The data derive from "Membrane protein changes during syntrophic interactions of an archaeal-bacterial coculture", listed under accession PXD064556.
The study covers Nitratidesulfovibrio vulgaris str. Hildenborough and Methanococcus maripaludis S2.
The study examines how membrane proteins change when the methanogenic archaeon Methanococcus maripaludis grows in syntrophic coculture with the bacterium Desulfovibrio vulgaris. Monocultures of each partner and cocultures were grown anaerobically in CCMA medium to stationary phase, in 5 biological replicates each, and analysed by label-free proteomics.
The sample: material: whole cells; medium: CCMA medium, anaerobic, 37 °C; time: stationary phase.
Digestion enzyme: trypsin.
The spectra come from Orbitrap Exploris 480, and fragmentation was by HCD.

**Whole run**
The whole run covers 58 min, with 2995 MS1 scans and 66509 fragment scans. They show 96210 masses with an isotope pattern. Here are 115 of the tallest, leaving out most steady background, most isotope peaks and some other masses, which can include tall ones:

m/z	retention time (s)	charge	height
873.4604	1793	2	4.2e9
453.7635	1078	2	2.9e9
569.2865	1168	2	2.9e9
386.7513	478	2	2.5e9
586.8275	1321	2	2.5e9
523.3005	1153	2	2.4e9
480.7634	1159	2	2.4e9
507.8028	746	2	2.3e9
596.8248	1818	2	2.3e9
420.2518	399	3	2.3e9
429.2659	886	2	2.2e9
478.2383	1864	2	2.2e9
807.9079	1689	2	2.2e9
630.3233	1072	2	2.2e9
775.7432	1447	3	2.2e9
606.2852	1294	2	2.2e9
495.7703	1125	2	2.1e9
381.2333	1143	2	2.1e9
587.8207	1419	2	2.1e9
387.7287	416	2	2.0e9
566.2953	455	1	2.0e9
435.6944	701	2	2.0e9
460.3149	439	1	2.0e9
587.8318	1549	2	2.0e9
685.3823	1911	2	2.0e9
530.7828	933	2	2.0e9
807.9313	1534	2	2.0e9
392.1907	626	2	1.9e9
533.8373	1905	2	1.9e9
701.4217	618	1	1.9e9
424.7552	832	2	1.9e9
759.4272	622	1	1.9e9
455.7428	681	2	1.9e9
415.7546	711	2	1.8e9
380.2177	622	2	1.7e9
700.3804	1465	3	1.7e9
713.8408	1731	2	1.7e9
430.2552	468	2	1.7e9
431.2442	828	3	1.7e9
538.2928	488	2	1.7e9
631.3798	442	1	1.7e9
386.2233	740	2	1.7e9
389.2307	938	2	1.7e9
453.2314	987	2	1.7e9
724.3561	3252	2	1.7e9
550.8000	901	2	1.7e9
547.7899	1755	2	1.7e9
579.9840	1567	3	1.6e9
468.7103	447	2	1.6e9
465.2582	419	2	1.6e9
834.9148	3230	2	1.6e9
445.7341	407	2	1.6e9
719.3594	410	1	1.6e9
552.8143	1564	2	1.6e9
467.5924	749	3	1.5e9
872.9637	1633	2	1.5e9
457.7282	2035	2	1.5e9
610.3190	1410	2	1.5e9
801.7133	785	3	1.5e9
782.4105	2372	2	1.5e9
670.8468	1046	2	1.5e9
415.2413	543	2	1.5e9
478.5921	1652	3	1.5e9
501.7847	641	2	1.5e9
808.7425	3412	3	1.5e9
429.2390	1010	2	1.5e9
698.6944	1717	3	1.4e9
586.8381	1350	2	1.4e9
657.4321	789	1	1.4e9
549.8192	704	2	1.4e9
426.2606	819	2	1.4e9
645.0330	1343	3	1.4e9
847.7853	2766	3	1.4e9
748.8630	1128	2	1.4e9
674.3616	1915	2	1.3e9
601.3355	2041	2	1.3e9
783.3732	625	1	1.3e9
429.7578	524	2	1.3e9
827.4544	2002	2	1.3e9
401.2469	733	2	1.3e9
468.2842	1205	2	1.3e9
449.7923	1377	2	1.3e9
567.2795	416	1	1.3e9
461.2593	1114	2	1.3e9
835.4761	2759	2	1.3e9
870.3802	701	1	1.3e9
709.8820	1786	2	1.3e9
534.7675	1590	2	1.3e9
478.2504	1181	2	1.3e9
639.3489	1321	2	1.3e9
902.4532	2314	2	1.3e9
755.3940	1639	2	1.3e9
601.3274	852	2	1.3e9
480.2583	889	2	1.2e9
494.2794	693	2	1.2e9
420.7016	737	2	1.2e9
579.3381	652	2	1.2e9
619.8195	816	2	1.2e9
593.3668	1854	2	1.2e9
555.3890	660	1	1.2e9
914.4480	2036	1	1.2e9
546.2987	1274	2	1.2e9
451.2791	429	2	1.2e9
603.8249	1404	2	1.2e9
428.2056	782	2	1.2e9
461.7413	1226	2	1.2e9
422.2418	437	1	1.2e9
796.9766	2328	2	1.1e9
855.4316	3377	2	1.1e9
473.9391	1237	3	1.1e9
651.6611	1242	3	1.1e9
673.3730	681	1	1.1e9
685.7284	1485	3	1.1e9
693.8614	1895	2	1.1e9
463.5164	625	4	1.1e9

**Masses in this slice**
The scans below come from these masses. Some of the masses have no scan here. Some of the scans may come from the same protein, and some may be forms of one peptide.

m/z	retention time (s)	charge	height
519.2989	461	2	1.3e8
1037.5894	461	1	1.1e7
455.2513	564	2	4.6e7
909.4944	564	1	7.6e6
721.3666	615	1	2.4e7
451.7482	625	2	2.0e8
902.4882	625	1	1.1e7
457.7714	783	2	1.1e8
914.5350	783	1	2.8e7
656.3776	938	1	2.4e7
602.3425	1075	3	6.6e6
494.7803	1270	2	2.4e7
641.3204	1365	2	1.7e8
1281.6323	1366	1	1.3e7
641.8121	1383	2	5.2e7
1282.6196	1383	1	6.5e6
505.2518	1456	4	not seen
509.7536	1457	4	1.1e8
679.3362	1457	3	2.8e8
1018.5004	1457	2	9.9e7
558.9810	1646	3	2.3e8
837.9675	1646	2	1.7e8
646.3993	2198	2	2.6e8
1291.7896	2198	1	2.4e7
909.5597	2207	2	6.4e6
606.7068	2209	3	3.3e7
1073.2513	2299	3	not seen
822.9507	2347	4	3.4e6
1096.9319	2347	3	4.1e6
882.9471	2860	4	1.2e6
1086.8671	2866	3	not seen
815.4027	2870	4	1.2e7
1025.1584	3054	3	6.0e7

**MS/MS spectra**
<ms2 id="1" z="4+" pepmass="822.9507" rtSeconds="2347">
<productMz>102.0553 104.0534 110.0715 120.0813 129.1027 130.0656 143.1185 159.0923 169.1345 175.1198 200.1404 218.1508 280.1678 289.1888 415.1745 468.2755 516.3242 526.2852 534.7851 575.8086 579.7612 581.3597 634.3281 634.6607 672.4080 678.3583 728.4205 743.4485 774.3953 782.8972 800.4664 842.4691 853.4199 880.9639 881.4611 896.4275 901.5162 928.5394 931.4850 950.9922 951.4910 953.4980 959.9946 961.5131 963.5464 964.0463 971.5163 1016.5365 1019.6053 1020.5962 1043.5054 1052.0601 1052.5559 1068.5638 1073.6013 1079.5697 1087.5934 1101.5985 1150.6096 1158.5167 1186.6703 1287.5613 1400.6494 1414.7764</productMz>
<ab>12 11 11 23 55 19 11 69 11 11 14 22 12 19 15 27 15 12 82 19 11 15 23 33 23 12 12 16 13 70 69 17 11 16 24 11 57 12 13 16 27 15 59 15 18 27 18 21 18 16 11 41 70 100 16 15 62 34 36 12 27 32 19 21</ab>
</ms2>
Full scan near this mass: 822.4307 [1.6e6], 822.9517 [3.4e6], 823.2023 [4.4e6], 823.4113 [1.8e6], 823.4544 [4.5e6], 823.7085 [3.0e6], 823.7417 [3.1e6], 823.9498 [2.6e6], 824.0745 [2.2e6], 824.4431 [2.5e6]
Possible identities: {"GKGENVMHLLAPSTEPVTGLAVWTGAGVNIAKA": "99%"}
Annotation: 218.1508 y2+, 289.1888 y3+, 516.3242 y5+, 672.4080 y7+, 743.4485 y8+, 800.4664 y9+, 901.5162 y10+, 1087.5934 y11+, 1186.6703 y12+, 1079.5697 b10+, 1150.6096 b11+, 575.8086 b11++, 782.8972 b15++, 880.9639 b17++, 931.4850 b18++, 959.9946 b19++, 1016.5365 b20++, 1052.0601 b21++, 1101.5985 b22++, 200.1404 y2-H2O+, 950.9922 b19-H2O++, 951.4910 b19-NH3++, 102.0553 E immonium, 104.0534 M immonium, 110.0715 H immonium, 159.0923 W immonium, 881.4611 b17++ isotope, 1052.5559 b21++ isotope

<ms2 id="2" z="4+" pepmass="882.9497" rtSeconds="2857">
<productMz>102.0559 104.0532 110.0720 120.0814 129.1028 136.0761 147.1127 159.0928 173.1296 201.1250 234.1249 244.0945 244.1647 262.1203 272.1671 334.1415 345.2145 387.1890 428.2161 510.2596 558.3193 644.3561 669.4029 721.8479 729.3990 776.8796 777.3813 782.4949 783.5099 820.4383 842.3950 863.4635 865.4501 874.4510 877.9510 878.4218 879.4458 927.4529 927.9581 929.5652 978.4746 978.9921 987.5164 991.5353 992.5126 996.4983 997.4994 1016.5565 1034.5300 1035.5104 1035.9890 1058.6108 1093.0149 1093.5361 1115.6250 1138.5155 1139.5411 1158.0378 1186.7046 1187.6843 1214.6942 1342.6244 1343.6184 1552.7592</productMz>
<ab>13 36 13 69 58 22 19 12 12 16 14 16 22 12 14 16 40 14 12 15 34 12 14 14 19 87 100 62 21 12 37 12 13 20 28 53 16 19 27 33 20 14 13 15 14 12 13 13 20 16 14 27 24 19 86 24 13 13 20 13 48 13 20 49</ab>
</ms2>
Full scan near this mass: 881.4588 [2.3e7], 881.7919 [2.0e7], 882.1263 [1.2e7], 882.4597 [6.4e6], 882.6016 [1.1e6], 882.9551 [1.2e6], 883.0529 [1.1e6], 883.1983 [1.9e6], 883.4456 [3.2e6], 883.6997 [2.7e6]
Possible identities: {"VTVRVNIFEGVMNDTVAMPLGFGHTAFDEFSK": "90%"}
Annotation: 147.1127 y1+, 510.2596 y4+, 1138.5155 y10+, 1342.6244 y12+, 1552.7592 y14+, 776.8796 y14++, 842.3950 y15++, 927.4529 y17++, 1035.5104 y19++, 1158.0378 y21++, 201.1250 b2+, 669.4029 b6+, 782.4949 b7+, 929.5652 b8+, 1058.6108 b9+, 1115.6250 b10+, 558.3193 b10++, 1214.6942 b11+, 129.1028 y1-H2O+, 879.4458 b16-NH3++, 173.1296 a2+, 1186.7046 a11+, 262.1203 internal GFG, 334.1415 internal FEG, 387.1890 internal DTVA, 102.0559 E immonium, 104.0532 M immonium, 110.0720 H immonium, 120.0814 F immonium, 777.3813 y14++ isotope, 927.9581 y17++ isotope, 1343.6184 y12+ isotope

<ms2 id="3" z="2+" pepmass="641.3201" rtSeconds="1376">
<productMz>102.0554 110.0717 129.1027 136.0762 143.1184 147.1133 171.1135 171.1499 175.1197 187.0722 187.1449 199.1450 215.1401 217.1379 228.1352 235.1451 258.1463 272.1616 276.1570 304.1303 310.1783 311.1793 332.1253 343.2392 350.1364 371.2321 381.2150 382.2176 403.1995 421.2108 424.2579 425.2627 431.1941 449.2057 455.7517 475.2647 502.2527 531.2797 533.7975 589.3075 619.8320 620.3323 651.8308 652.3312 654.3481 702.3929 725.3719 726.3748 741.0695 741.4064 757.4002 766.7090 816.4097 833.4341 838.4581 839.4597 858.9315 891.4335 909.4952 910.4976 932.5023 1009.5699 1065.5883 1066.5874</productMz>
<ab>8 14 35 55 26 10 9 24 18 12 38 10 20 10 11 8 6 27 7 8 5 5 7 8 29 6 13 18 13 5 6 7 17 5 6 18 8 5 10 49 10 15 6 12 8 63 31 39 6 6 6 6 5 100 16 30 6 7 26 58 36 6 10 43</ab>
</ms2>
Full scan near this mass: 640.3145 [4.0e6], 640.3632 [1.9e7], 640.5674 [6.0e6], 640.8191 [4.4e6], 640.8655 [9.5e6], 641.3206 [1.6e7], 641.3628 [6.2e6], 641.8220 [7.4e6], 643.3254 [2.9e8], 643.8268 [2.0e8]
Possible identities: {"EGYVMLNGATAR": "99%"}
Annotation: 175.1197 y1+, 475.2647 y5+, 589.3075 y6+, 702.3929 y7+, 833.4341 y8+, 932.5023 y9+, 187.0722 b2+, 350.1364 b3+, 449.2057 b4+, 816.4097 y8-NH3+, 332.1253 b3-H2O+, 431.1941 b4-H2O+, 102.0554 a1+, 421.2108 a4+, 136.0762 Y immonium
Probably co-isolated: TLGVAIGNELHR, charge 2, m/z 640.37; its peaks: 215.1401 b2+, 272.1616 b3+, 371.2321 b4+, 425.2627 y3+, 725.3719 y6+, 838.4581 y7+, 909.4952 y8+, 1065.5883 y10+

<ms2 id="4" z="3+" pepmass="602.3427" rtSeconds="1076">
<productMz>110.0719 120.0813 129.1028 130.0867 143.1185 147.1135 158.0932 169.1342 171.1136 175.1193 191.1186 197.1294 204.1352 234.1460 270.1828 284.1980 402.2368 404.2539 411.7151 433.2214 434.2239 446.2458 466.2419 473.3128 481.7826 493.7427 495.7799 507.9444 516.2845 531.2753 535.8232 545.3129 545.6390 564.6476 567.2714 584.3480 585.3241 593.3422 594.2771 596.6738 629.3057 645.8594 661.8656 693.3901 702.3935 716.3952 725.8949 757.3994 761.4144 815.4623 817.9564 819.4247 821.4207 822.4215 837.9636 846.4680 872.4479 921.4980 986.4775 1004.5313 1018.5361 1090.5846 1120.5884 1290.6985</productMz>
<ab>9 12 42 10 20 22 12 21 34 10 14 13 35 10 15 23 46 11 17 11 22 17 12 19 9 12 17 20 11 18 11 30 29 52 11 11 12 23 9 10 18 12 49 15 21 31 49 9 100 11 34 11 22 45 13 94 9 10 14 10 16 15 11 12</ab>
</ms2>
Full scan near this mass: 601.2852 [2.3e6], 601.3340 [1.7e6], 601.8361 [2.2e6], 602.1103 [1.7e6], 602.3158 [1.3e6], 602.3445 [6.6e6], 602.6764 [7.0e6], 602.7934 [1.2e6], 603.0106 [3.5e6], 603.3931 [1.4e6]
Possible identities: {"LGLAQHDRVVLSNPTGK": "99%"}
Annotation: 147.1135 y1+, 204.1352 y2+, 402.2368 y4+, 516.2845 y5+, 716.3952 y7+, 815.4623 y8+, 535.8232 y10++, 661.8656 y12++, 725.8949 y13++, 761.4144 y14++, 507.9444 y14+++, 817.9564 y15++, 545.6390 y15+++, 846.4680 y16++, 564.6476 y16+++, 171.1136 b2+, 284.1980 b3+, 446.2458 b8++, 495.7799 b9++, 545.3129 b10++, 702.3935 b13++, 129.1028 y1-H2O+, 130.0867 y1-NH3+, 693.3901 b13-H2O++, 143.1185 a2+, 110.0719 H immonium

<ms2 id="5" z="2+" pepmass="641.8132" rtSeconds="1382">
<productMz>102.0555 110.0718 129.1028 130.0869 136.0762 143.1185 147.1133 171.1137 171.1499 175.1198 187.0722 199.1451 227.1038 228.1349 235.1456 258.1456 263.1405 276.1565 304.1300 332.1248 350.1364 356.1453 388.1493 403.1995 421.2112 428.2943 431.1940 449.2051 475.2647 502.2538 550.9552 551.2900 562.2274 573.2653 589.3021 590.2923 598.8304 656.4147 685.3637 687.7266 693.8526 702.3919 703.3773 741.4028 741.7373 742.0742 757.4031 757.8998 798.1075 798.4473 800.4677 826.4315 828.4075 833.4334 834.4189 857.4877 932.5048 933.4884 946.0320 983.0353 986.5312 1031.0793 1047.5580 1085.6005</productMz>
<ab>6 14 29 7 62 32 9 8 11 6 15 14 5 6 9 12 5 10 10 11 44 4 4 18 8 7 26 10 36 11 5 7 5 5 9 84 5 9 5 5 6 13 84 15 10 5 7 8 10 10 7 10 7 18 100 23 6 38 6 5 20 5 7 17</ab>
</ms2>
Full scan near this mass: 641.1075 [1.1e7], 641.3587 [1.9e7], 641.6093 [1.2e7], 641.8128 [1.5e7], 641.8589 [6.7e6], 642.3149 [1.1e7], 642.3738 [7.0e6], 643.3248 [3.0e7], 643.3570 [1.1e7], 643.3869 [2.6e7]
Against scan 3, the neutral mass is about 0.99 Da heavier. The peaks in common include scan 3's b2+, b3+, b4+, y1+ and y5+. Shifted by that mass: that scan's y6+ to 590.2923, y7+ to 703.3773, y8+ to 834.4189, y9+ to 933.4884.
Possible identities: {"EGYVMLN[Deamidated]GATAR": "99%"}
Annotation: 175.1198 y1+, 475.2647 y5+, 590.2923 y6+, 703.3773 y7+, 834.4189 y8+, 933.4884 y9+, 187.0722 b2+, 350.1364 b3+, 449.2051 b4+, 573.2653 y6-NH3+, 685.3637 y7-H2O+, 332.1248 b3-H2O+, 431.1940 b4-H2O+, 102.0555 a1+, 421.2112 a4+, 235.1456 internal YV-CO, 263.1405 internal YV, 136.0762 Y immonium

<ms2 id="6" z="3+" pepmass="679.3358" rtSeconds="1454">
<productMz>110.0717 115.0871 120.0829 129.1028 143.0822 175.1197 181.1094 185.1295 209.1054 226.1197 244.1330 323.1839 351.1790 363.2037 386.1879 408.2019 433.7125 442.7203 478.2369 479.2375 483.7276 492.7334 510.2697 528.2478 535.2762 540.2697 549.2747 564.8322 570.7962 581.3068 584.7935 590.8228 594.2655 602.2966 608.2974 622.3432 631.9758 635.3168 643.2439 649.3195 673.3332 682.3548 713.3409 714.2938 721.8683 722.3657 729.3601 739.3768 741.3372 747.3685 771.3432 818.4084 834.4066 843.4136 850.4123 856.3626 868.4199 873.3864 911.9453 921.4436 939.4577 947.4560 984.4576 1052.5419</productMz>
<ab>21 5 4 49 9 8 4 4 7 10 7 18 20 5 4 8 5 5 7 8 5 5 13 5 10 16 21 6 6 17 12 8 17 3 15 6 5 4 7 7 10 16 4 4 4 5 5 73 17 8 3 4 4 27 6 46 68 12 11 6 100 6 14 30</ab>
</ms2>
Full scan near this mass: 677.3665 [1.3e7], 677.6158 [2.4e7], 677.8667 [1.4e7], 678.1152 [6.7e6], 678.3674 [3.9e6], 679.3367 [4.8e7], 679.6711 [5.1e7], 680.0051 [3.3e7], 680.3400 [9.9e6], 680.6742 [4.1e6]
Possible identities: {"AAAHGADFDKLAEGTAFTSR": "99%"}
Annotation: 175.1197 y1+, 363.2037 y3+, 510.2697 y4+, 581.3068 y5+, 682.3548 y6+, 739.3768 y7+, 868.4199 y8+, 939.4577 y9+, 1052.5419 y10+, 590.8228 y11++, 721.8683 y13++, 843.4136 y16++, 911.9453 y17++, 608.2974 y17+++, 947.4560 y18++, 631.9758 y18+++, 143.0822 b2+, 351.1790 b4+, 408.2019 b5+, 479.2375 b6+, 594.2655 b7+, 741.3372 b8+, 856.3626 b9+, 984.4576 b10+, 492.7334 b10++, 549.2747 b11++, 584.7935 b12++, 649.3195 b13++, 850.4123 y8-H2O+, 921.4436 y9-H2O+, 834.4066 y16-H2O++, 483.7276 b10-H2O++, 540.2697 b11-H2O++, 115.0871 a2+, 323.1839 a4+, 713.3409 a8+, 673.3332 precursor-H2O+++, 181.1094 internal AH-CO, 185.1295 internal LA, 209.1054 internal AH, 110.0717 H immonium, 120.0829 F immonium, 722.3657 y13++ isotope

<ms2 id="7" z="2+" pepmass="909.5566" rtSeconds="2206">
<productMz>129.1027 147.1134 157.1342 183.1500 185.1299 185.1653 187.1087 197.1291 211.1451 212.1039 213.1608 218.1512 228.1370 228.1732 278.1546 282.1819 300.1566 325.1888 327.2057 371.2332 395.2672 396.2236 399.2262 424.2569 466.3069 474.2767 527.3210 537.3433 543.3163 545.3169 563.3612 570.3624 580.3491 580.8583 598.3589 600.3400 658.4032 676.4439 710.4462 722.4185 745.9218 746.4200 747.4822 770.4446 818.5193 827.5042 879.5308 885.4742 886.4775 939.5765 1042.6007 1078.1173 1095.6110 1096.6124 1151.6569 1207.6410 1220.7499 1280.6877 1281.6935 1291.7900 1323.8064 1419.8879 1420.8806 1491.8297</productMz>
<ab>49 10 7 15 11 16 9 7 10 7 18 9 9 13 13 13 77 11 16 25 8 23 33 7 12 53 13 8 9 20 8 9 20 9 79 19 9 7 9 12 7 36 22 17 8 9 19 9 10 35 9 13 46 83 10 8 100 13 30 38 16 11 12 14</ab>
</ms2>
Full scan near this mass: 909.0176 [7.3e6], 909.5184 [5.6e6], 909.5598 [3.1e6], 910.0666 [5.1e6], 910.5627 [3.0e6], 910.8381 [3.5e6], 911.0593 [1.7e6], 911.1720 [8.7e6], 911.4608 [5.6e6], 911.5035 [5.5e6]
Possible identities: {"ALDVKAPALPLALAPVMK": "99%"}
Annotation: 147.1134 y1+, 278.1546 y2+, 474.2767 y4+, 545.3169 y5+, 658.4032 y6+, 939.5765 y9+, 1220.7499 y12+, 1291.7900 y13+, 1419.8879 y14+, 710.4462 y14++, 185.1299 b2+, 300.1566 b3+, 399.2262 b4+, 527.3210 b5+, 598.3589 b6+, 879.5308 b9+, 580.8583 b12++, 129.1027 y1-H2O+, 580.3491 b6-H2O+, 827.5042 b17-H2O++, 157.1342 a2+, 371.2332 a4+, 570.3624 a6+, 183.1500 internal LP-CO, 197.1291 internal PV, 211.1451 internal LP, 228.1732 internal VK, 282.1819 internal PAL, 395.2672 internal ALPL, 466.3069 internal PLALA, 563.3612 internal PALPLA, 1420.8806 y14+ isotope
Probably co-isolated: VLNPLGQPIDGLGPLDAK, charge 2, m/z 909.02; its peaks: 213.1608 b2+, 218.1512 y2+, 327.2057 b3+, 424.2569 b4+, 537.3433 b5+, 543.3163 y5+, 600.3400 y6+, 722.4185 b7+, 770.4446 y8+, 885.4742 y9+, 1095.6110 y11+, 1280.6877 y13+

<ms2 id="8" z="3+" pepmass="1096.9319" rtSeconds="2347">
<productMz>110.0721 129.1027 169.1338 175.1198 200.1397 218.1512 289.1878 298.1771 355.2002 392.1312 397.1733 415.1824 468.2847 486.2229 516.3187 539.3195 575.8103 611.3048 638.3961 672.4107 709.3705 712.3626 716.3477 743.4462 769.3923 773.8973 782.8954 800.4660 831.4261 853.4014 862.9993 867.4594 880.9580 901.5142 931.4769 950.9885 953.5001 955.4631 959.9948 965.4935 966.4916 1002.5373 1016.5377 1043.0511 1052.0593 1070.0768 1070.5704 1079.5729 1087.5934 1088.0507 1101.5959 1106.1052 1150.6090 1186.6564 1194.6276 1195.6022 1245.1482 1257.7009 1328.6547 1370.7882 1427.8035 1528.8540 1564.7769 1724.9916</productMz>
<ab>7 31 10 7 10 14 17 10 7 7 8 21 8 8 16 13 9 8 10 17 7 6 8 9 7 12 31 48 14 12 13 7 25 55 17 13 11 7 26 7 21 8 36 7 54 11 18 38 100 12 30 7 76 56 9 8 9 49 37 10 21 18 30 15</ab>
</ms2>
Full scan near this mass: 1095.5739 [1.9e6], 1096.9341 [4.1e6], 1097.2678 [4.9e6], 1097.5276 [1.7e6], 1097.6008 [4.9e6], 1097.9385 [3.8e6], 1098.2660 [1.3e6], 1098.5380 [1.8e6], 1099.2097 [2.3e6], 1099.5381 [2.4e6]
The same neutral mass as scan 1, at another charge and at about the same time. Shared peaks include that scan's y3+, y5+, y7+, y8+, y9+, y10+, y11+ and y12+.
Possible identities: {"GKGENVMHLLAPSTEPVTGLAVWTGAGVNIAKA": "99%"}
Annotation: 218.1512 y2+, 289.1878 y3+, 516.3187 y5+, 672.4107 y7+, 743.4462 y8+, 800.4660 y9+, 901.5142 y10+, 1087.5934 y11+, 1186.6564 y12+, 1257.7009 y13+, 1370.7882 y14+, 1427.8035 y15+, 1528.8540 y16+, 1724.9916 y18+, 862.9993 y18++, 1070.0768 y22++, 716.3477 b7+, 853.4014 b8+, 966.4916 b9+, 1079.5729 b10+, 1150.6090 b11+, 575.8103 b11++, 1564.7769 b15+, 782.8954 b15++, 831.4261 b16++, 880.9580 b17++, 931.4769 b18++, 959.9948 b19++, 1016.5377 b20++, 1052.0593 b21++, 1101.5959 b22++, 1194.6276 b23++, 1245.1482 b24++, 200.1397 y2-H2O+, 1070.5704 y11-NH3+, 709.3705 b14-H2O++, 773.8973 b15-H2O++, 950.9885 b19-H2O++, 1043.0511 b21-H2O++, 298.1771 internal PVT, 355.2002 internal PVTG, 415.1824 internal PSTE, 468.2847 internal PVTGL, 539.3195 internal PVTGLA, 611.3048 internal PSTEPV, 110.0721 H immonium

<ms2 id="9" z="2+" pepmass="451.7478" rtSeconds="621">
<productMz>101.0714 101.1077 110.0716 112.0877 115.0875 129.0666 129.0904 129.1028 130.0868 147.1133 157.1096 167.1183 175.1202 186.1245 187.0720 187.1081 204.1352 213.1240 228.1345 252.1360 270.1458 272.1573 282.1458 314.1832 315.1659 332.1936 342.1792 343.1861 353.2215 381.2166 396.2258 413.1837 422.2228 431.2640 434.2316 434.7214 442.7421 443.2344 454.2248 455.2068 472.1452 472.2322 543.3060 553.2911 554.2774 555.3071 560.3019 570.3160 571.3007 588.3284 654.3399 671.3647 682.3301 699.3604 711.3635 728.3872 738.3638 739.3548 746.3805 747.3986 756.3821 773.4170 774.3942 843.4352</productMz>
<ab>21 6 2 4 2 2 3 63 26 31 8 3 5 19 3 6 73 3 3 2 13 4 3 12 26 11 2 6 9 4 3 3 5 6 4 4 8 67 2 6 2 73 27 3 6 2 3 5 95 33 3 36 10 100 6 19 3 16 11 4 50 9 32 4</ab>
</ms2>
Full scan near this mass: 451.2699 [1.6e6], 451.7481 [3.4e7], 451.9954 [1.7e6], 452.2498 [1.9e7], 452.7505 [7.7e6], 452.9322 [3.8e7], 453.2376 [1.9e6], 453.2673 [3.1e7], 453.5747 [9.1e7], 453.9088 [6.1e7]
Possible identities: {"RWEVQGK": "99%"}
Annotation: 147.1133 y1+, 204.1352 y2+, 332.1936 y3+, 431.2640 y4+, 560.3019 y5+, 746.3805 y6+, 343.1861 b2+, 472.2322 b3+, 571.3007 b4+, 699.3604 b5+, 756.3821 b6+, 129.1028 y1-H2O+, 130.0868 y1-NH3+, 186.1245 y2-H2O+, 187.1081 y2-NH3+, 314.1832 y3-H2O+, 315.1659 y3-NH3+, 454.2248 b3-H2O+, 455.2068 b3-NH3+, 553.2911 b4-H2O+, 554.2774 b4-NH3+, 682.3301 b5-NH3+, 738.3638 b6-H2O+, 739.3548 b6-NH3+, 543.3060 a4+, 671.3647 a5+, 728.3872 a6+, 442.7421 precursor-H2O++, 443.2344 precursor-NH3++, 228.1345 internal VQ, 101.0714 Q immonium, 101.1077 K immonium, 112.0877 R-NH3 immonium

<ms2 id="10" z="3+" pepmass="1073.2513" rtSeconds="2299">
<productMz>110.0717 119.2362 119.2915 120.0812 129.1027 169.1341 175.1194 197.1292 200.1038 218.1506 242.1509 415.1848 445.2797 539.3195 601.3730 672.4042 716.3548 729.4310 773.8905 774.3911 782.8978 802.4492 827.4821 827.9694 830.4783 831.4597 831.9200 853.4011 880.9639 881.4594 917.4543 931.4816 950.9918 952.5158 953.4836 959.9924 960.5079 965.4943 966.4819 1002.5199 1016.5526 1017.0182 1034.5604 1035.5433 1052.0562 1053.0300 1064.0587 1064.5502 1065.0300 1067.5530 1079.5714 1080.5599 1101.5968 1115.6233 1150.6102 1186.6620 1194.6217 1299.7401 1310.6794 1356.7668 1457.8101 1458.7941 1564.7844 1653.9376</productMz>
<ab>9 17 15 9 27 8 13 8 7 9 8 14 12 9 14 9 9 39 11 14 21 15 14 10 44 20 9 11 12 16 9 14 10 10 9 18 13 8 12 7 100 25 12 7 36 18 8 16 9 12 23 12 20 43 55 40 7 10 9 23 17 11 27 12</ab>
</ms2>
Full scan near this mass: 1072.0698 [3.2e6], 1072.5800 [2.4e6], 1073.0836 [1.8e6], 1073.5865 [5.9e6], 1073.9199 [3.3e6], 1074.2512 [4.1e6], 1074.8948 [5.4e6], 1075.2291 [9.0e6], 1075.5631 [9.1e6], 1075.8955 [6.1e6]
Against scan 1, this peptide measures about 71.04 Da lighter. The peaks in common include that scan's b10+, b11+, b15++, b17++, b18++, b19++, b21++ and b22++. Shifted by that mass: scan 1's y3+ to 218.1506 (y2+ here), y5+ to 445.2797 (y4+ here), y7+ to 601.3730 (y6+ here), y8+ to 672.4042 (y7+ here), y9+ to 729.4310 (y8+ here).
Possible identities: {"GKGENVMHLLAPSTEPVTGLAVWTGAGVNIAK": "99%"}
Annotation: 218.1506 y2+, 445.2797 y4+, 601.3730 y6+, 672.4042 y7+, 729.4310 y8+, 830.4783 y9+, 1016.5526 y10+, 1115.6233 y11+, 1186.6620 y12+, 1299.7401 y13+, 1356.7668 y14+, 1457.8101 y15+, 1653.9376 y17+, 827.4821 y17++, 1034.5604 y21++, 853.4011 b8+, 966.4819 b9+, 1079.5714 b10+, 1150.6102 b11+, 1564.7844 b15+, 782.8978 b15++, 880.9639 b17++, 931.4816 b18++, 959.9924 b19++, 1052.0562 b21++, 1101.5968 b22++, 1194.6217 b23++, 129.1027 y1-H2O+, 773.8905 b15-H2O++, 774.3911 b15-NH3++, 950.9918 b19-H2O++, 1067.5530 precursor-NH3+++, 169.1341 internal PV-CO, 197.1292 internal PV, 242.1509 internal GLA, 415.1848 internal PSTE, 539.3195 internal PVTGLA, 110.0717 H immonium, 881.4594 b17++ isotope

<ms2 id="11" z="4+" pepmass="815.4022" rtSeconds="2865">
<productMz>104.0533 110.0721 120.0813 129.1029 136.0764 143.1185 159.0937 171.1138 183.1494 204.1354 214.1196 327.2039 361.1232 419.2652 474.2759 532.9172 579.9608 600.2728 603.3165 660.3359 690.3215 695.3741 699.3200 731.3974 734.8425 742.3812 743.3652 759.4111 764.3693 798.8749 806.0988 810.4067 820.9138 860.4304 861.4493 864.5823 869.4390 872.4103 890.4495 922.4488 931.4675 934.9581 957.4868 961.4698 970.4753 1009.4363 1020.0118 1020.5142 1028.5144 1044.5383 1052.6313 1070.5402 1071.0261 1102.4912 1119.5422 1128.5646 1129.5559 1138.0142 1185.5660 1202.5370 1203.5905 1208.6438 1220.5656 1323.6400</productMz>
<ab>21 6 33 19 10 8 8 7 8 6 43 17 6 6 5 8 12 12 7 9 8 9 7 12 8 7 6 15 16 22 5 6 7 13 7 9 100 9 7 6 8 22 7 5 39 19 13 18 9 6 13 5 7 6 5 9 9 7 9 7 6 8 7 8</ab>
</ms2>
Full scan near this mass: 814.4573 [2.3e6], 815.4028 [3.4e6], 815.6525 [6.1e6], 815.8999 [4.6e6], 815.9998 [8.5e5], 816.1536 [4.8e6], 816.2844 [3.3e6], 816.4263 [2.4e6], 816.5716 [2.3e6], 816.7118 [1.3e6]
Possible identities: {"VNIFEGVMNDTVAMPLGFGHTAFDEFSKGK": "99%"}
Annotation: 204.1354 y2+, 419.2652 y4+, 695.3741 y6+, 810.4067 y7+, 957.4868 y8+, 1028.5144 y9+, 1129.5559 y10+, 1323.6400 y12+, 764.3693 y14++, 820.9138 y15++, 869.4390 y16++, 579.9608 y16+++, 934.9581 y17++, 970.4753 y18++, 1020.0118 y19++, 1070.5402 y20++, 214.1196 b2+, 327.2039 b3+, 474.2759 b4+, 603.3165 b5+, 660.3359 b6+, 759.4111 b7+, 890.4495 b8+, 1220.5656 b11+, 129.1029 y1-H2O+, 860.4304 y16-H2O++, 961.4698 y18-H2O++, 1119.5422 y21-NH3++, 742.3812 b7-NH3+, 1102.4912 b10-NH3+, 143.1185 internal VA-CO, 171.1138 internal VA, 104.0533 M immonium, 110.0721 H immonium, 120.0813 F immonium, 1020.5142 y19++ isotope

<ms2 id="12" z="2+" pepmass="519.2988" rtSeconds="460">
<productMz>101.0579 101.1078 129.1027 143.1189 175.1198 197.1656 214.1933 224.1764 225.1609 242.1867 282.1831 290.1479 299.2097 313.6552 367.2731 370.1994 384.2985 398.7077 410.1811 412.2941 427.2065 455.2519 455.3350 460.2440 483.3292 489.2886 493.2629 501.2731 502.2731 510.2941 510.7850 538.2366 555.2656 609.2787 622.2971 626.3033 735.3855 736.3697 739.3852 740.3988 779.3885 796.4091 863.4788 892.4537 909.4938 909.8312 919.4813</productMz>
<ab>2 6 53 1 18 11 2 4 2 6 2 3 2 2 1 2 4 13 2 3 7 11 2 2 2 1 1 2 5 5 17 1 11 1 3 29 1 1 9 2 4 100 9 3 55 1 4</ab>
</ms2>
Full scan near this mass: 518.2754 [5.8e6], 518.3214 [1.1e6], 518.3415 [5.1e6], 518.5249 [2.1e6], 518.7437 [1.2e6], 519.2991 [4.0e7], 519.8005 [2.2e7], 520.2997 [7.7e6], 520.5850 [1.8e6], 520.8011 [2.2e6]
Possible identities: {"KLGLAQHDR": "99%"}
Annotation: 175.1198 y1+, 290.1479 y2+, 427.2065 y3+, 555.2656 y4+, 626.3033 y5+, 313.6552 y5++, 739.3852 y6+, 370.1994 y6++, 796.4091 y7+, 398.7077 y7++, 909.4938 y8+, 455.2519 y8++, 242.1867 b2+, 299.2097 b3+, 412.2941 b4+, 483.3292 b5+, 863.4788 b8+, 410.1811 y3-NH3+, 538.2366 y4-NH3+, 609.2787 y5-NH3+, 779.3885 y7-NH3+, 224.1764 b2-H2O+, 225.1609 b2-NH3+, 282.1831 b3-NH3+, 101.1078 a1+, 214.1933 a2+, 384.2985 a4+, 455.3350 a5+, 510.2941 precursor-H2O++, 510.7850 precursor-NH3++

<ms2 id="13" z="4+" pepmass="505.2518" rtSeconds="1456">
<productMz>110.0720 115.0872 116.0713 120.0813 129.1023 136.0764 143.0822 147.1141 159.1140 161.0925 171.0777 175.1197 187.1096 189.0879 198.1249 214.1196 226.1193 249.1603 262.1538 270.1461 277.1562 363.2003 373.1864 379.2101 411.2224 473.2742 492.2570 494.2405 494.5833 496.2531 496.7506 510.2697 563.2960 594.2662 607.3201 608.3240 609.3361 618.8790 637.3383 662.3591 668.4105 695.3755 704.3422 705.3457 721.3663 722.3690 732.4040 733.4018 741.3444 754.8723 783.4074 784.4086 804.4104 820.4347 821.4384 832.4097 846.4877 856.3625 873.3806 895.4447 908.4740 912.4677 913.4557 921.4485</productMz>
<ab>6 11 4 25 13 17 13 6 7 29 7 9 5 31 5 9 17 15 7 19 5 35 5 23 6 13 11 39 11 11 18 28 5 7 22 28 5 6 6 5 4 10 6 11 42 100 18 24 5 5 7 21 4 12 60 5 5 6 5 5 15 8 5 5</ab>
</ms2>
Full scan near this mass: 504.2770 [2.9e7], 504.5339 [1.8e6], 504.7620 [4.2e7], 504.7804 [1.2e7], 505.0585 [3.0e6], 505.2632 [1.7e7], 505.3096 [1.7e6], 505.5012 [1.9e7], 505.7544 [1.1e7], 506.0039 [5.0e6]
Relative to scan 6, this peptide measures about 18.01 Da lighter. The peaks in common include that scan's b2+, b7+, b9+, y1+, y3+ and y4+. Moved by the same mass: that scan's y7+ to 721.3663, y9+ to 921.4485.
Possible identities: {"AAAHGADFDKLAEGT[Dehydrated]AFTSR": "70%"}
Annotation: 175.1197 y1+, 262.1538 y2+, 363.2003 y3+, 510.2697 y4+, 721.3663 y7+, 921.4485 y9+, 143.0822 b2+, 214.1196 b3+, 594.2662 b7+, 856.3625 b9+, 492.2570 y4-H2O+, 563.2960 y5-H2O+, 704.3422 y7-NH3+, 115.0872 a2+, 110.0720 H immonium, 120.0813 F immonium

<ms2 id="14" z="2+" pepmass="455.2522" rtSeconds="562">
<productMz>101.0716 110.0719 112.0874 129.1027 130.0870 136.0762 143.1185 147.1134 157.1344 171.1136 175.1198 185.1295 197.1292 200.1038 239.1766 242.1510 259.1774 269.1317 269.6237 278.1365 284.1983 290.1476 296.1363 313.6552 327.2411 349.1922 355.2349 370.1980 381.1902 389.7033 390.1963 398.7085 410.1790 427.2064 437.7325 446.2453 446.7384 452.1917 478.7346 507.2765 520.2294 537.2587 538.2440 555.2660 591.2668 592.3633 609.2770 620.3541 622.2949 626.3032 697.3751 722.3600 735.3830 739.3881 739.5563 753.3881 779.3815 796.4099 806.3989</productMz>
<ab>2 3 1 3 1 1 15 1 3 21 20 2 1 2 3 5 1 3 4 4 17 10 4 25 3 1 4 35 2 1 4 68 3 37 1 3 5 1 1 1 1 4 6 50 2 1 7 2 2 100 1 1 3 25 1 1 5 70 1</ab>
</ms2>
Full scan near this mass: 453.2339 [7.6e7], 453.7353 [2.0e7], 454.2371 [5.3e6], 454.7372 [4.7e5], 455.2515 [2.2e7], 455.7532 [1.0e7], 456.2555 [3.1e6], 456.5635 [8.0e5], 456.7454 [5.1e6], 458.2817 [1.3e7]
Compared with scan 12, this peptide measures about 128.09 Da lighter. Shared peaks include scan 12's y3+, y4+, y5+, y5++, y6+, y6++, y7+ and y7++. Shifted by that mass: scan 12's b3+ to 171.1136 (b2+ here), b4+ to 284.1983 (b3+ here), b5+ to 355.2349 (b4+ here), b8+ to 735.3830 (b7+ here).
Possible identities: {"LGLAQHDR": "99%"}
Annotation: 175.1198 y1+, 290.1476 y2+, 427.2064 y3+, 555.2660 y4+, 278.1365 y4++, 626.3032 y5+, 313.6552 y5++, 739.3881 y6+, 370.1980 y6++, 796.4099 y7+, 398.7085 y7++, 171.1136 b2+, 284.1983 b3+, 355.2349 b4+, 620.3541 b6+, 735.3830 b7+, 410.1790 y3-NH3+, 537.2587 y4-H2O+, 538.2440 y4-NH3+, 269.1317 y4-H2O++, 269.6237 y4-NH3++, 609.2770 y5-NH3+, 722.3600 y6-NH3+, 779.3815 y7-NH3+, 389.7033 y7-H2O++, 390.1963 y7-NH3++, 143.1185 a2+, 327.2411 a4+, 592.3633 a6+, 446.2453 precursor-H2O++, 446.7384 precursor-NH3++, 157.1344 internal LA-CO, 185.1295 internal LA, 200.1038 internal AQ, 242.1510 internal GLA, 452.1917 internal AQHD, 101.0716 Q immonium, 110.0719 H immonium, 112.0874 R-NH3 immonium

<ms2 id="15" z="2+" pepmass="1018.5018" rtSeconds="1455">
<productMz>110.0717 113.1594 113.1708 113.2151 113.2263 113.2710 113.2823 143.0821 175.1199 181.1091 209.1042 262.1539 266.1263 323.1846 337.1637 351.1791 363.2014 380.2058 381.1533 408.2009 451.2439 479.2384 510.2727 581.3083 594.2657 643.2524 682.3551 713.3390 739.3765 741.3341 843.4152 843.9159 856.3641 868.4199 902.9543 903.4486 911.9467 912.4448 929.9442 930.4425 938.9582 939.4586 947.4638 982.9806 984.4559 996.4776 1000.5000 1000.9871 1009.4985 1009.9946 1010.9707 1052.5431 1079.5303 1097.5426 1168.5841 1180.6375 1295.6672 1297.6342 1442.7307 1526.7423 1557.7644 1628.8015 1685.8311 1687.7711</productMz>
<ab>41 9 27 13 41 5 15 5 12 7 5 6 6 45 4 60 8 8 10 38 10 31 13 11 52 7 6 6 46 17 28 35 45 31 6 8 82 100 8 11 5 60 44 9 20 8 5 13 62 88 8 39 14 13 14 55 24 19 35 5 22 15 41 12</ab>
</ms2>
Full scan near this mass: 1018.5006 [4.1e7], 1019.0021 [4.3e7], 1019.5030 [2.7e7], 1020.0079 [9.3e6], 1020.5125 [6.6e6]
Same neutral mass as scan 6, in a different charge state and at about the same time. Shared peaks include scan 6's y6+, y7+, y8+, y9+, y10+, y16++, y17++ and y18++.
Possible identities: {"AAAHGADFDKLAEGTAFTSR": "99%"}
Annotation: 175.1199 y1+, 262.1539 y2+, 363.2014 y3+, 510.2727 y4+, 581.3083 y5+, 682.3551 y6+, 739.3765 y7+, 868.4199 y8+, 939.4586 y9+, 1052.5431 y10+, 1180.6375 y11+, 1295.6672 y12+, 1442.7307 y13+, 1557.7644 y14+, 1628.8015 y15+, 1685.8311 y16+, 843.4152 y16++, 911.9467 y17++, 947.4638 y18++, 982.9806 y19++, 143.0821 b2+, 351.1791 b4+, 408.2009 b5+, 479.2384 b6+, 594.2657 b7+, 741.3341 b8+, 856.3641 b9+, 984.4559 b10+, 1097.5426 b11+, 1168.5841 b12+, 1297.6342 b13+, 1526.7423 b16+, 938.9582 y18-NH3++, 1079.5303 b11-H2O+, 323.1846 a4+, 380.2058 a5+, 451.2439 a6+, 713.3390 a8+, 1009.4985 precursor-H2O++, 1009.9946 precursor-NH3++, 181.1091 internal AH-CO, 209.1042 internal AH, 266.1263 internal AHG, 337.1637 internal AAHG, 381.1533 internal HGAD, 110.0717 H immonium, 843.9159 y16++ isotope, 912.4448 y17++ isotope

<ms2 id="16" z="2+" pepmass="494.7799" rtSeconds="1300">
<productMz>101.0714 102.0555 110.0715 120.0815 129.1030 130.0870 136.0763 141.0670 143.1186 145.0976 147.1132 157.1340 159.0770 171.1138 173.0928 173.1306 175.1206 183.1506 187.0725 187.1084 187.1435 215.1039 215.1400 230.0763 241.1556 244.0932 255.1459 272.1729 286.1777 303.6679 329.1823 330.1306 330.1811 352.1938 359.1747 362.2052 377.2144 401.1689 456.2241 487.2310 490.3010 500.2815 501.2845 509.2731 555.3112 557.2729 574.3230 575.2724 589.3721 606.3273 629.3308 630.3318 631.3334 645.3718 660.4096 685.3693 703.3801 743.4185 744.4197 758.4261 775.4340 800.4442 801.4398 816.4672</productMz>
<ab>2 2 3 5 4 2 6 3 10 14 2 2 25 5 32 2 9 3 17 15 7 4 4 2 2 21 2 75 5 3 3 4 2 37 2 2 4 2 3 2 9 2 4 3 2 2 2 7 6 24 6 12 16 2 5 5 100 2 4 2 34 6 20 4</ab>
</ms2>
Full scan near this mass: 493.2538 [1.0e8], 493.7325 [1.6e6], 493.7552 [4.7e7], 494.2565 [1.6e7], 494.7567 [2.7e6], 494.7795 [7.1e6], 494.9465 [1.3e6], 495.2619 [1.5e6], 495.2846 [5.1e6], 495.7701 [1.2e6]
Possible identities: {"TAIPPFNTK": "99%"}
Annotation: 147.1132 y1+, 362.2052 y3+, 509.2731 y4+, 606.3273 y5+, 303.6679 y5++, 703.3801 y6+, 352.1938 y6++, 816.4672 y7+, 173.0928 b2+, 286.1777 b3+, 129.1030 y1-H2O+, 130.0870 y1-NH3+, 685.3693 y6-H2O+, 145.0976 a2+, 359.1747 internal PFN, 456.2241 internal PPFN, 557.2729 internal PPFNT, 120.0815 F immonium

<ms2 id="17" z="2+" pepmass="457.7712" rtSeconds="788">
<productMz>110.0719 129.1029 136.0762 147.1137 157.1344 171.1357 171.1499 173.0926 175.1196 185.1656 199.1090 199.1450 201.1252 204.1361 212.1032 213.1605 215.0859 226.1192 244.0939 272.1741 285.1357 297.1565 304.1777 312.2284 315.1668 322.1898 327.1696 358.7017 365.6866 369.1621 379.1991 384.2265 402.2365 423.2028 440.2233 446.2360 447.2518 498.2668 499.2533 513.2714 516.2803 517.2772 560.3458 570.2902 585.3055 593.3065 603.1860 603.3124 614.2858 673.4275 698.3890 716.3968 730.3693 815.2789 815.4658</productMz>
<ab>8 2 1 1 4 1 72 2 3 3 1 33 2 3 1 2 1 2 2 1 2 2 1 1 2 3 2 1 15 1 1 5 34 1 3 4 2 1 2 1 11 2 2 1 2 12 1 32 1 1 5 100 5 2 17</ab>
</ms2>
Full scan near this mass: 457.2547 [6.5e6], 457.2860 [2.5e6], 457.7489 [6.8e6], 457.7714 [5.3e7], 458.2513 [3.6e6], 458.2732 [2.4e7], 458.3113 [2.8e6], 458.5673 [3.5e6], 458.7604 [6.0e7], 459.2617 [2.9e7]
Compared with scan 4, this peptide measures about 890.48 Da lighter. Recurring here: that scan's y1+, y2+, y4+, y5+, y7+ and y8+.
Possible identities: {"VVLSNPTGK": "99%"}
Annotation: 147.1137 y1+, 204.1361 y2+, 402.2365 y4+, 516.2803 y5+, 603.3124 y6+, 716.3968 y7+, 358.7017 y7++, 815.4658 y8+, 199.1450 b2+, 312.2284 b3+, 129.1029 y1-H2O+, 384.2265 y4-H2O+, 498.2668 y5-H2O+, 499.2533 y5-NH3+, 585.3055 y6-H2O+, 698.3890 y7-H2O+, 171.1499 a2+, 185.1656 internal VL-CO, 199.1090 internal PT, 201.1252 internal LS, 212.1032 internal NP, 213.1605 internal VL, 297.1565 internal LSN-H2O, 315.1668 internal LSN

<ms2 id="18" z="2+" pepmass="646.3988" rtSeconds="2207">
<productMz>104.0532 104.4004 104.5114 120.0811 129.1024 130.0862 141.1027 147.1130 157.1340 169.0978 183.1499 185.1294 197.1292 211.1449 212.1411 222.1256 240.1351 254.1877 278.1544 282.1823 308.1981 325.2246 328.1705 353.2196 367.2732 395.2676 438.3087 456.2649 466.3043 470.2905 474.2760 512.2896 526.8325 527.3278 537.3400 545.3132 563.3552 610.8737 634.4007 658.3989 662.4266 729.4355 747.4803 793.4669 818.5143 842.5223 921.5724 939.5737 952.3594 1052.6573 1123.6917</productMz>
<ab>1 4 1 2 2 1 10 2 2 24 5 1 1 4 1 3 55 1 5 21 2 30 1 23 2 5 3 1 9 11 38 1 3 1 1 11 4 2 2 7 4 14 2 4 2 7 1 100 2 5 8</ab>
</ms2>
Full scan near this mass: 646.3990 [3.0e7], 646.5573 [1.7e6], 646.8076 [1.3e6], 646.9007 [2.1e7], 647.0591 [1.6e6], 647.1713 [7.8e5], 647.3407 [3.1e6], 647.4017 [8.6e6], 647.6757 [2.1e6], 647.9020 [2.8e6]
Against scan 7, the neutral mass is about 526.32 Da lighter. Recurring here: scan 7's y1+, y2+, y4+, y5+, y6+ and y9+. Moved by the same mass: scan 7's b9+ to 353.2196 (b4+ here).
Possible identities: {"APALPLALAPVMK": "99%"}
Annotation: 147.1130 y1+, 278.1544 y2+, 474.2760 y4+, 545.3132 y5+, 658.3989 y6+, 729.4355 y7+, 842.5223 y8+, 939.5737 y9+, 470.2905 y9++, 1052.6573 y10+, 526.8325 y10++, 1123.6917 y11+, 610.8737 y12++, 169.0978 b2+, 240.1351 b3+, 353.2196 b4+, 563.3552 b6+, 634.4007 b7+, 747.4803 b8+, 818.5143 b9+, 129.1024 y1-H2O+, 130.0862 y1-NH3+, 456.2649 y4-H2O+, 222.1256 b3-H2O+, 141.1027 a2+, 212.1411 a3+, 325.2246 a4+, 157.1340 internal AL-CO, 183.1499 internal LP-CO, 185.1294 internal AL, 197.1292 internal PV, 211.1449 internal LP, 282.1823 internal PAL, 328.1705 internal PVM, 395.2676 internal ALPL, 466.3043 internal PLALA, 104.0532 M immonium

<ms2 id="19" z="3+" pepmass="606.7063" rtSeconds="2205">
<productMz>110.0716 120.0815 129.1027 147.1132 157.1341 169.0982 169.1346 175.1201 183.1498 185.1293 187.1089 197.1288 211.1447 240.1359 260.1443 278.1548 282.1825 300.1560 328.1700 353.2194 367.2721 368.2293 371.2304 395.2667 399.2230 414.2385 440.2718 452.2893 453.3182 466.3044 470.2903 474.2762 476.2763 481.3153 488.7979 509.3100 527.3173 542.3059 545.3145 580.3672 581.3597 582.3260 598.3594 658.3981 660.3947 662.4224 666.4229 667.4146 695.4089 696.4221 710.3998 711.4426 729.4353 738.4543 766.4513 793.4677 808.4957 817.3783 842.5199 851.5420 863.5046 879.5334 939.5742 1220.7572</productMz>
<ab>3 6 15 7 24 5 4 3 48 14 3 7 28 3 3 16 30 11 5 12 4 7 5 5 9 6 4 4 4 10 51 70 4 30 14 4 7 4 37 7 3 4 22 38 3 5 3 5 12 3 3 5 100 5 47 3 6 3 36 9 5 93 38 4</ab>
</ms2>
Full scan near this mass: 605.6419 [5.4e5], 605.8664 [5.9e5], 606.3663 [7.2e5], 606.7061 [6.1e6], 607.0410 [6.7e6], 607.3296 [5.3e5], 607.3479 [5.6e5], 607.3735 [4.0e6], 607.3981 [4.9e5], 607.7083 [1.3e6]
The same neutral mass as scan 7, in a different charge state and at about the same time. The peaks in common include that scan's b9+, y1+, y2+, y4+, y5+, y6+, y9+ and y12+.
Possible identities: {"ALDVKAPALPLALAPVMK": "99%"}
Annotation: 147.1132 y1+, 278.1548 y2+, 474.2762 y4+, 545.3145 y5+, 658.3981 y6+, 729.4353 y7+, 842.5199 y8+, 939.5742 y9+, 470.2903 y9++, 1220.7572 y12+, 185.1293 b2+, 300.1560 b3+, 399.2230 b4+, 527.3173 b5+, 598.3594 b6+, 695.4089 b7+, 766.4513 b8+, 879.5334 b9+, 440.2718 b9++, 488.7979 b10++, 129.1027 y1-H2O+, 260.1443 y2-H2O+, 509.3100 b5-H2O+, 157.1341 a2+, 371.2304 a4+, 667.4146 a7+, 738.4543 a8+, 851.5420 a9+, 169.0982 internal AP, 169.1346 internal PV-CO, 183.1498 internal LP-CO, 197.1288 internal PV, 211.1447 internal LP, 240.1359 internal APA, 282.1825 internal PAL, 328.1700 internal PVM, 353.2194 internal APAL, 368.2293 internal KAPA, 395.2667 internal ALPL, 414.2385 internal DVKA, 466.3044 internal PLALA

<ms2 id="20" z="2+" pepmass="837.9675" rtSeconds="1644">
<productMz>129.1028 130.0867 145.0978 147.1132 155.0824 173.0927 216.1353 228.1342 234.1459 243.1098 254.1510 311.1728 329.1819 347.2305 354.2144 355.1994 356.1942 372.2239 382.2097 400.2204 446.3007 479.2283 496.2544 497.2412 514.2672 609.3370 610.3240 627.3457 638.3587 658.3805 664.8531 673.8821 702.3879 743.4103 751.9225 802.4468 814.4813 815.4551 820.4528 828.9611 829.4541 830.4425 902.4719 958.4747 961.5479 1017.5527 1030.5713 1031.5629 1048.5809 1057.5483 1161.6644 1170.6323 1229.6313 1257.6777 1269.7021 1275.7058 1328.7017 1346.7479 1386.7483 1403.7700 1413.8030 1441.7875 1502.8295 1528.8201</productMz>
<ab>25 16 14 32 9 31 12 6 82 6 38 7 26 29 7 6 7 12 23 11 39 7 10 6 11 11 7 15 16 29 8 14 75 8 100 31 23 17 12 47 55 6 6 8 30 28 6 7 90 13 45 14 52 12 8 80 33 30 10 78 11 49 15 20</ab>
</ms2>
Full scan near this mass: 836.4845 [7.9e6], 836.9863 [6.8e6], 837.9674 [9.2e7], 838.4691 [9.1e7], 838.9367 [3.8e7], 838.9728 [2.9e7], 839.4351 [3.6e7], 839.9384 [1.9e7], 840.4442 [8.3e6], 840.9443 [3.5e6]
Possible identities: {"ATVGANLSFRPDVLSK": "99%"}
Annotation: 147.1132 y1+, 234.1459 y2+, 347.2305 y3+, 446.3007 y4+, 658.3805 y6+, 814.4813 y7+, 961.5479 y8+, 1048.5809 y9+, 1161.6644 y10+, 1275.7058 y11+, 638.3587 y11++, 1346.7479 y12+, 673.8821 y12++, 1403.7700 y13+, 702.3879 y13++, 1502.8295 y14+, 751.9225 y14++, 802.4468 y15++, 173.0927 b2+, 329.1819 b4+, 400.2204 b5+, 514.2672 b6+, 627.3457 b7+, 1017.5527 b10+, 1229.6313 b12+, 1328.7017 b13+, 664.8531 b13++, 1441.7875 b14+, 1528.8201 b15+, 129.1028 y1-H2O+, 130.0867 y1-NH3+, 216.1353 y2-H2O+, 1030.5713 y9-H2O+, 1031.5629 y9-NH3+, 1386.7483 y13-NH3+, 743.4103 y14-NH3++, 155.0824 b2-H2O+, 254.1510 b3-H2O+, 311.1728 b4-H2O+, 382.2097 b5-H2O+, 496.2544 b6-H2O+, 497.2412 b6-NH3+, 609.3370 b7-H2O+, 610.3240 b7-NH3+, 145.0978 a2+, 372.2239 a5+, 828.9611 precursor-H2O++, 829.4541 precursor-NH3++, 228.1342 internal NL, 243.1098 internal GAN, 356.1942 internal GANL

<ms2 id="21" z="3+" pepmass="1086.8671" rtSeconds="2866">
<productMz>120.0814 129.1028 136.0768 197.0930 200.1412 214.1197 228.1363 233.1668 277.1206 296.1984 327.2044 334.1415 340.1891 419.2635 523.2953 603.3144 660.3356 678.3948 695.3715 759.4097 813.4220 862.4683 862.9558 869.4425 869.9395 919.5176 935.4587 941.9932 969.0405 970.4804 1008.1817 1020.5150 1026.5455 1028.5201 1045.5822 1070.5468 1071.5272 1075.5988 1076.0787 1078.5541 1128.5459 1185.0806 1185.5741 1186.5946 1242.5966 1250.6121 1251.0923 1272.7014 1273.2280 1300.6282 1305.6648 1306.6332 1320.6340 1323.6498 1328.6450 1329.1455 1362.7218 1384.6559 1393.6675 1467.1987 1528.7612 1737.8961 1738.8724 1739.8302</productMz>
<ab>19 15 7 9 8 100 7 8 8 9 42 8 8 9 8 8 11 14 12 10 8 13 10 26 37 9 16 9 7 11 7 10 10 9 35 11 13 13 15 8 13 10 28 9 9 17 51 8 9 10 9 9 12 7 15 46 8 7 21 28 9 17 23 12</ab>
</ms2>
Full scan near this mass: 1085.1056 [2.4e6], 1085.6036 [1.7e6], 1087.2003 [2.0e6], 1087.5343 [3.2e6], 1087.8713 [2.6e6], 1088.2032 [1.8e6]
Same neutral mass as scan 11, in a different charge state and at about the same time. The peaks in common include that scan's b7+, y4+, y6+, y9+, y12+, y16++, y18++ and y20++.
Possible identities: {"VNIFEGVMNDTVAMPLGFGHTAFDEFSKGK": "90%"}
Annotation: 419.2635 y4+, 695.3715 y6+, 1028.5201 y9+, 1323.6498 y12+, 1737.8961 y16+, 869.4425 y16++, 970.4804 y18++, 1070.5468 y20++, 1185.0806 y22++, 1250.6121 y23++, 1328.6450 y25++, 214.1197 b2+, 327.2044 b3+, 603.3144 b5+, 660.3356 b6+, 759.4097 b7+, 129.1028 y1-H2O+, 1306.6332 y12-NH3+, 1384.6559 y26-NH3++, 197.0930 b2-NH3+, 334.1415 internal FEG, 120.0814 F immonium, 869.9395 y16++ isotope, 1329.1455 y25++ isotope

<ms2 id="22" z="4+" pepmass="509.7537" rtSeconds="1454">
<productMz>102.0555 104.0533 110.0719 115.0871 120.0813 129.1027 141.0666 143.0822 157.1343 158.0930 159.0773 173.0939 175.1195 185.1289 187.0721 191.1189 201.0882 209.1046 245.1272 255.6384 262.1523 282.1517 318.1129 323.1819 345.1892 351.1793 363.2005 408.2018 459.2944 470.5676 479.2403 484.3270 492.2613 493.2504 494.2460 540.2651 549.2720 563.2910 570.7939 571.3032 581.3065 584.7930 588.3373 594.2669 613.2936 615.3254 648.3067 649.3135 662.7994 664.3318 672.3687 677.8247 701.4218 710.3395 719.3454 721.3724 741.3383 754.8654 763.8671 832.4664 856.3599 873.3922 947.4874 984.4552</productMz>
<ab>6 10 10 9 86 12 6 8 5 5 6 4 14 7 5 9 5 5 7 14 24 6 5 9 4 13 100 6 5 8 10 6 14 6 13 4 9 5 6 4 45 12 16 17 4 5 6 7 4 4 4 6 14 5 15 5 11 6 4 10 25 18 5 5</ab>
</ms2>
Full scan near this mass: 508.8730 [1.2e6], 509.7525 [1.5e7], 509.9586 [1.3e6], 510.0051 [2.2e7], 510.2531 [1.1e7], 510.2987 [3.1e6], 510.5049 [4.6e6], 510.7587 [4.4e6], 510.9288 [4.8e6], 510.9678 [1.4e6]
The same neutral mass as scan 6, in a different charge state and at about the same time. Recurring here: scan 6's b9+, b10+, b11++, b12++, b13++, y1+, y3+ and y5+.
Possible identities: {"AAAHGADFDKLAEGTAFTSR": "99%"}
Annotation: 175.1195 y1+, 262.1523 y2+, 363.2005 y3+, 255.6384 y4++, 581.3065 y5+, 143.0822 b2+, 351.1793 b4+, 408.2018 b5+, 479.2403 b6+, 594.2669 b7+, 741.3383 b8+, 856.3599 b9+, 984.4552 b10+, 549.2720 b11++, 584.7930 b12++, 649.3135 b13++, 677.8247 b14++, 763.8671 b16++, 158.0930 y1-NH3+, 245.1272 y2-NH3+, 345.1892 y3-H2O+, 492.2613 y4-H2O+, 563.2910 y5-H2O+, 282.1517 y5-H2O++, 721.3724 y7-H2O+, 540.2651 b11-H2O++, 719.3454 b15-H2O++, 754.8654 b16-H2O++, 115.0871 a2+, 323.1819 a4+, 141.0666 internal GT-H2O, 157.1343 internal LA-CO, 159.0773 internal GT, 173.0939 internal TA, 185.1289 internal LA, 187.0721 internal AD, 201.0882 internal AE, 209.1046 internal AH, 102.0555 E immonium, 110.0719 H immonium, 120.0813 F immonium

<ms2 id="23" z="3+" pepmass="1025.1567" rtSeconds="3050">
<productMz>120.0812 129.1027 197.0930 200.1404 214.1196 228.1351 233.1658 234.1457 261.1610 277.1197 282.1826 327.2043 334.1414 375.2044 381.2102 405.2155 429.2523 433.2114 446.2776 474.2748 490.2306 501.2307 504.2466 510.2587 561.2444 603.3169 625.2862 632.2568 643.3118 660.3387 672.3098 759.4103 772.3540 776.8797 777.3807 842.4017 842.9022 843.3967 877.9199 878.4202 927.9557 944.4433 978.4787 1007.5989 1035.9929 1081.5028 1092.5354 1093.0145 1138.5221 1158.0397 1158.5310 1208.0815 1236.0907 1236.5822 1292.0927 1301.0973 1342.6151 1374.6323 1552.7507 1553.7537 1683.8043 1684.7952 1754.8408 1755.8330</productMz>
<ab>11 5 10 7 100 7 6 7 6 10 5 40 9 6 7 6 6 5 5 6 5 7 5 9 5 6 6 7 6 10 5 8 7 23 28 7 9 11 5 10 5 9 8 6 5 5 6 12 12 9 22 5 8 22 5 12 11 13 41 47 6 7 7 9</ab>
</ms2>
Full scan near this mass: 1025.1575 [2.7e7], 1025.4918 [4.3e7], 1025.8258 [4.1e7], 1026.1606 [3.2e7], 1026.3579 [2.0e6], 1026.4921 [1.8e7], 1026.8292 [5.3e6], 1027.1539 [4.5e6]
Relative to scan 21, this peptide measures about 185.13 Da lighter. Shared peaks include that scan's b2+, b3+, b5+, b6+ and b7+. Shifted by that mass, divided by the ion's charge: scan 21's y9+ to 843.3967 (y7+ here), y12+ to 1138.5221 (y10+ here), y16+ to 1552.7507 (y14+ here), y16++ to 776.8797 (y14++ here), y18++ to 877.9199 (y16++ here).
Possible identities: {"VNIFEGVMNDTVAMPLGFGHTAFDEFSK": "99%"}
Annotation: 234.1457 y2+, 510.2587 y4+, 625.2862 y5+, 772.3540 y6+, 843.3967 y7+, 944.4433 y8+, 1081.5028 y9+, 1138.5221 y10+, 1342.6151 y12+, 1552.7507 y14+, 776.8797 y14++, 1683.8043 y15+, 842.4017 y15++, 1754.8408 y16+, 877.9199 y16++, 1158.0397 y21++, 1236.0907 y23++, 214.1196 b2+, 327.2043 b3+, 474.2748 b4+, 603.3169 b5+, 660.3387 b6+, 759.4103 b7+, 129.1027 y1-H2O+, 1292.0927 y24-NH3++, 197.0930 b2-NH3+, 643.3118 b6-NH3+, 446.2776 a4+, 200.1404 internal NI-CO, 228.1351 internal NI, 233.1658 internal IF-CO, 261.1610 internal IF, 277.1197 internal FE, 334.1414 internal FEG, 375.2044 internal NIF, 433.2114 internal FEGV, 504.2466 internal NIFE, 120.0812 F immonium, 777.3807 y14++ isotope, 842.9022 y15++ isotope, 878.4202 y16++ isotope, 1236.5822 y23++ isotope, 1553.7537 y14+ isotope, 1684.7952 y15+ isotope, 1755.8330 y16+ isotope

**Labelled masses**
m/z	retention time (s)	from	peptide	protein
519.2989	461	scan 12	KLGLAQHDR	qrcB
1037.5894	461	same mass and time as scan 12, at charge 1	KLGLAQHDR	qrcB
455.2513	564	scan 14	LGLAQHDR	qrcB
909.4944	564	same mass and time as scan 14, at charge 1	LGLAQHDR	qrcB
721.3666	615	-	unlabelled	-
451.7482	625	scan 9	RWEVQGK	qrcB
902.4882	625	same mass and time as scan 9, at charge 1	RWEVQGK	qrcB
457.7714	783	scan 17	VVLSNPTGK	qrcB
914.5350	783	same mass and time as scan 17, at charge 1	VVLSNPTGK	qrcB
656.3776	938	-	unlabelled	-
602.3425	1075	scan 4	LGLAQHDRVVLSNPTGK	qrcB
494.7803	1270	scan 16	TAIPPFNTK	qrcB
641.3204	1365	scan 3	EGYVMLNGATAR	qrcB
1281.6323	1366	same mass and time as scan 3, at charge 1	EGYVMLNGATAR	qrcB
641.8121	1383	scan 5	EGYVMLN[Deamidated]GATAR	qrcB
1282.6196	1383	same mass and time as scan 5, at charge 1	EGYVMLN[Deamidated]GATAR	qrcB
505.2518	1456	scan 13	AAAHGADFDKLAEGT[Dehydrated]AFTSR (uncertain)	qrcB, if the peptide is right
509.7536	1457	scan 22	AAAHGADFDKLAEGTAFTSR	qrcB
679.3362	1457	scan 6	AAAHGADFDKLAEGTAFTSR	qrcB
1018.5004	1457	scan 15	AAAHGADFDKLAEGTAFTSR	qrcB
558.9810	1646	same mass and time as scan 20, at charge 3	ATVGANLSFRPDVLSK	qrcB
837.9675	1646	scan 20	ATVGANLSFRPDVLSK	qrcB
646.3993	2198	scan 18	APALPLALAPVMK	qrcB
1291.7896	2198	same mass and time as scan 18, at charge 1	APALPLALAPVMK	qrcB
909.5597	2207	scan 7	ALDVKAPALPLALAPVMK	qrcB
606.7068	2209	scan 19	ALDVKAPALPLALAPVMK	qrcB
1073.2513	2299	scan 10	GKGENVMHLLAPSTEPVTGLAVWTGAGVNIAK	qrcB
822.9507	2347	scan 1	GKGENVMHLLAPSTEPVTGLAVWTGAGVNIAKA	qrcB
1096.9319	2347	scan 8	GKGENVMHLLAPSTEPVTGLAVWTGAGVNIAKA	qrcB
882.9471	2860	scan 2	VTVRVNIFEGVMNDTVAMPLGFGHTAFDEFSK	qrcB
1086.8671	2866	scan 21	VNIFEGVMNDTVAMPLGFGHTAFDEFSKGK	qrcB
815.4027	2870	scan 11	VNIFEGVMNDTVAMPLGFGHTAFDEFSKGK	qrcB
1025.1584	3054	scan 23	VNIFEGVMNDTVAMPLGFGHTAFDEFSK	qrcB

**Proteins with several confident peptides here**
- Scans 1, 2, 3, 4, 5, 6, 7, 8, 9, 10, 11, 12, 14, 15, 16, 17, 18, 19, 20, 21, 22 and 23: 16 peptides of Menaquinone reductase, molybdopterin-binding-like subunit (qrcB, Q72E84, Nitratidesulfovibrio vulgaris). These scans cover residues 517-570, 578-586 and 590-691 of its 691 residues. Scan 13 may belong here too.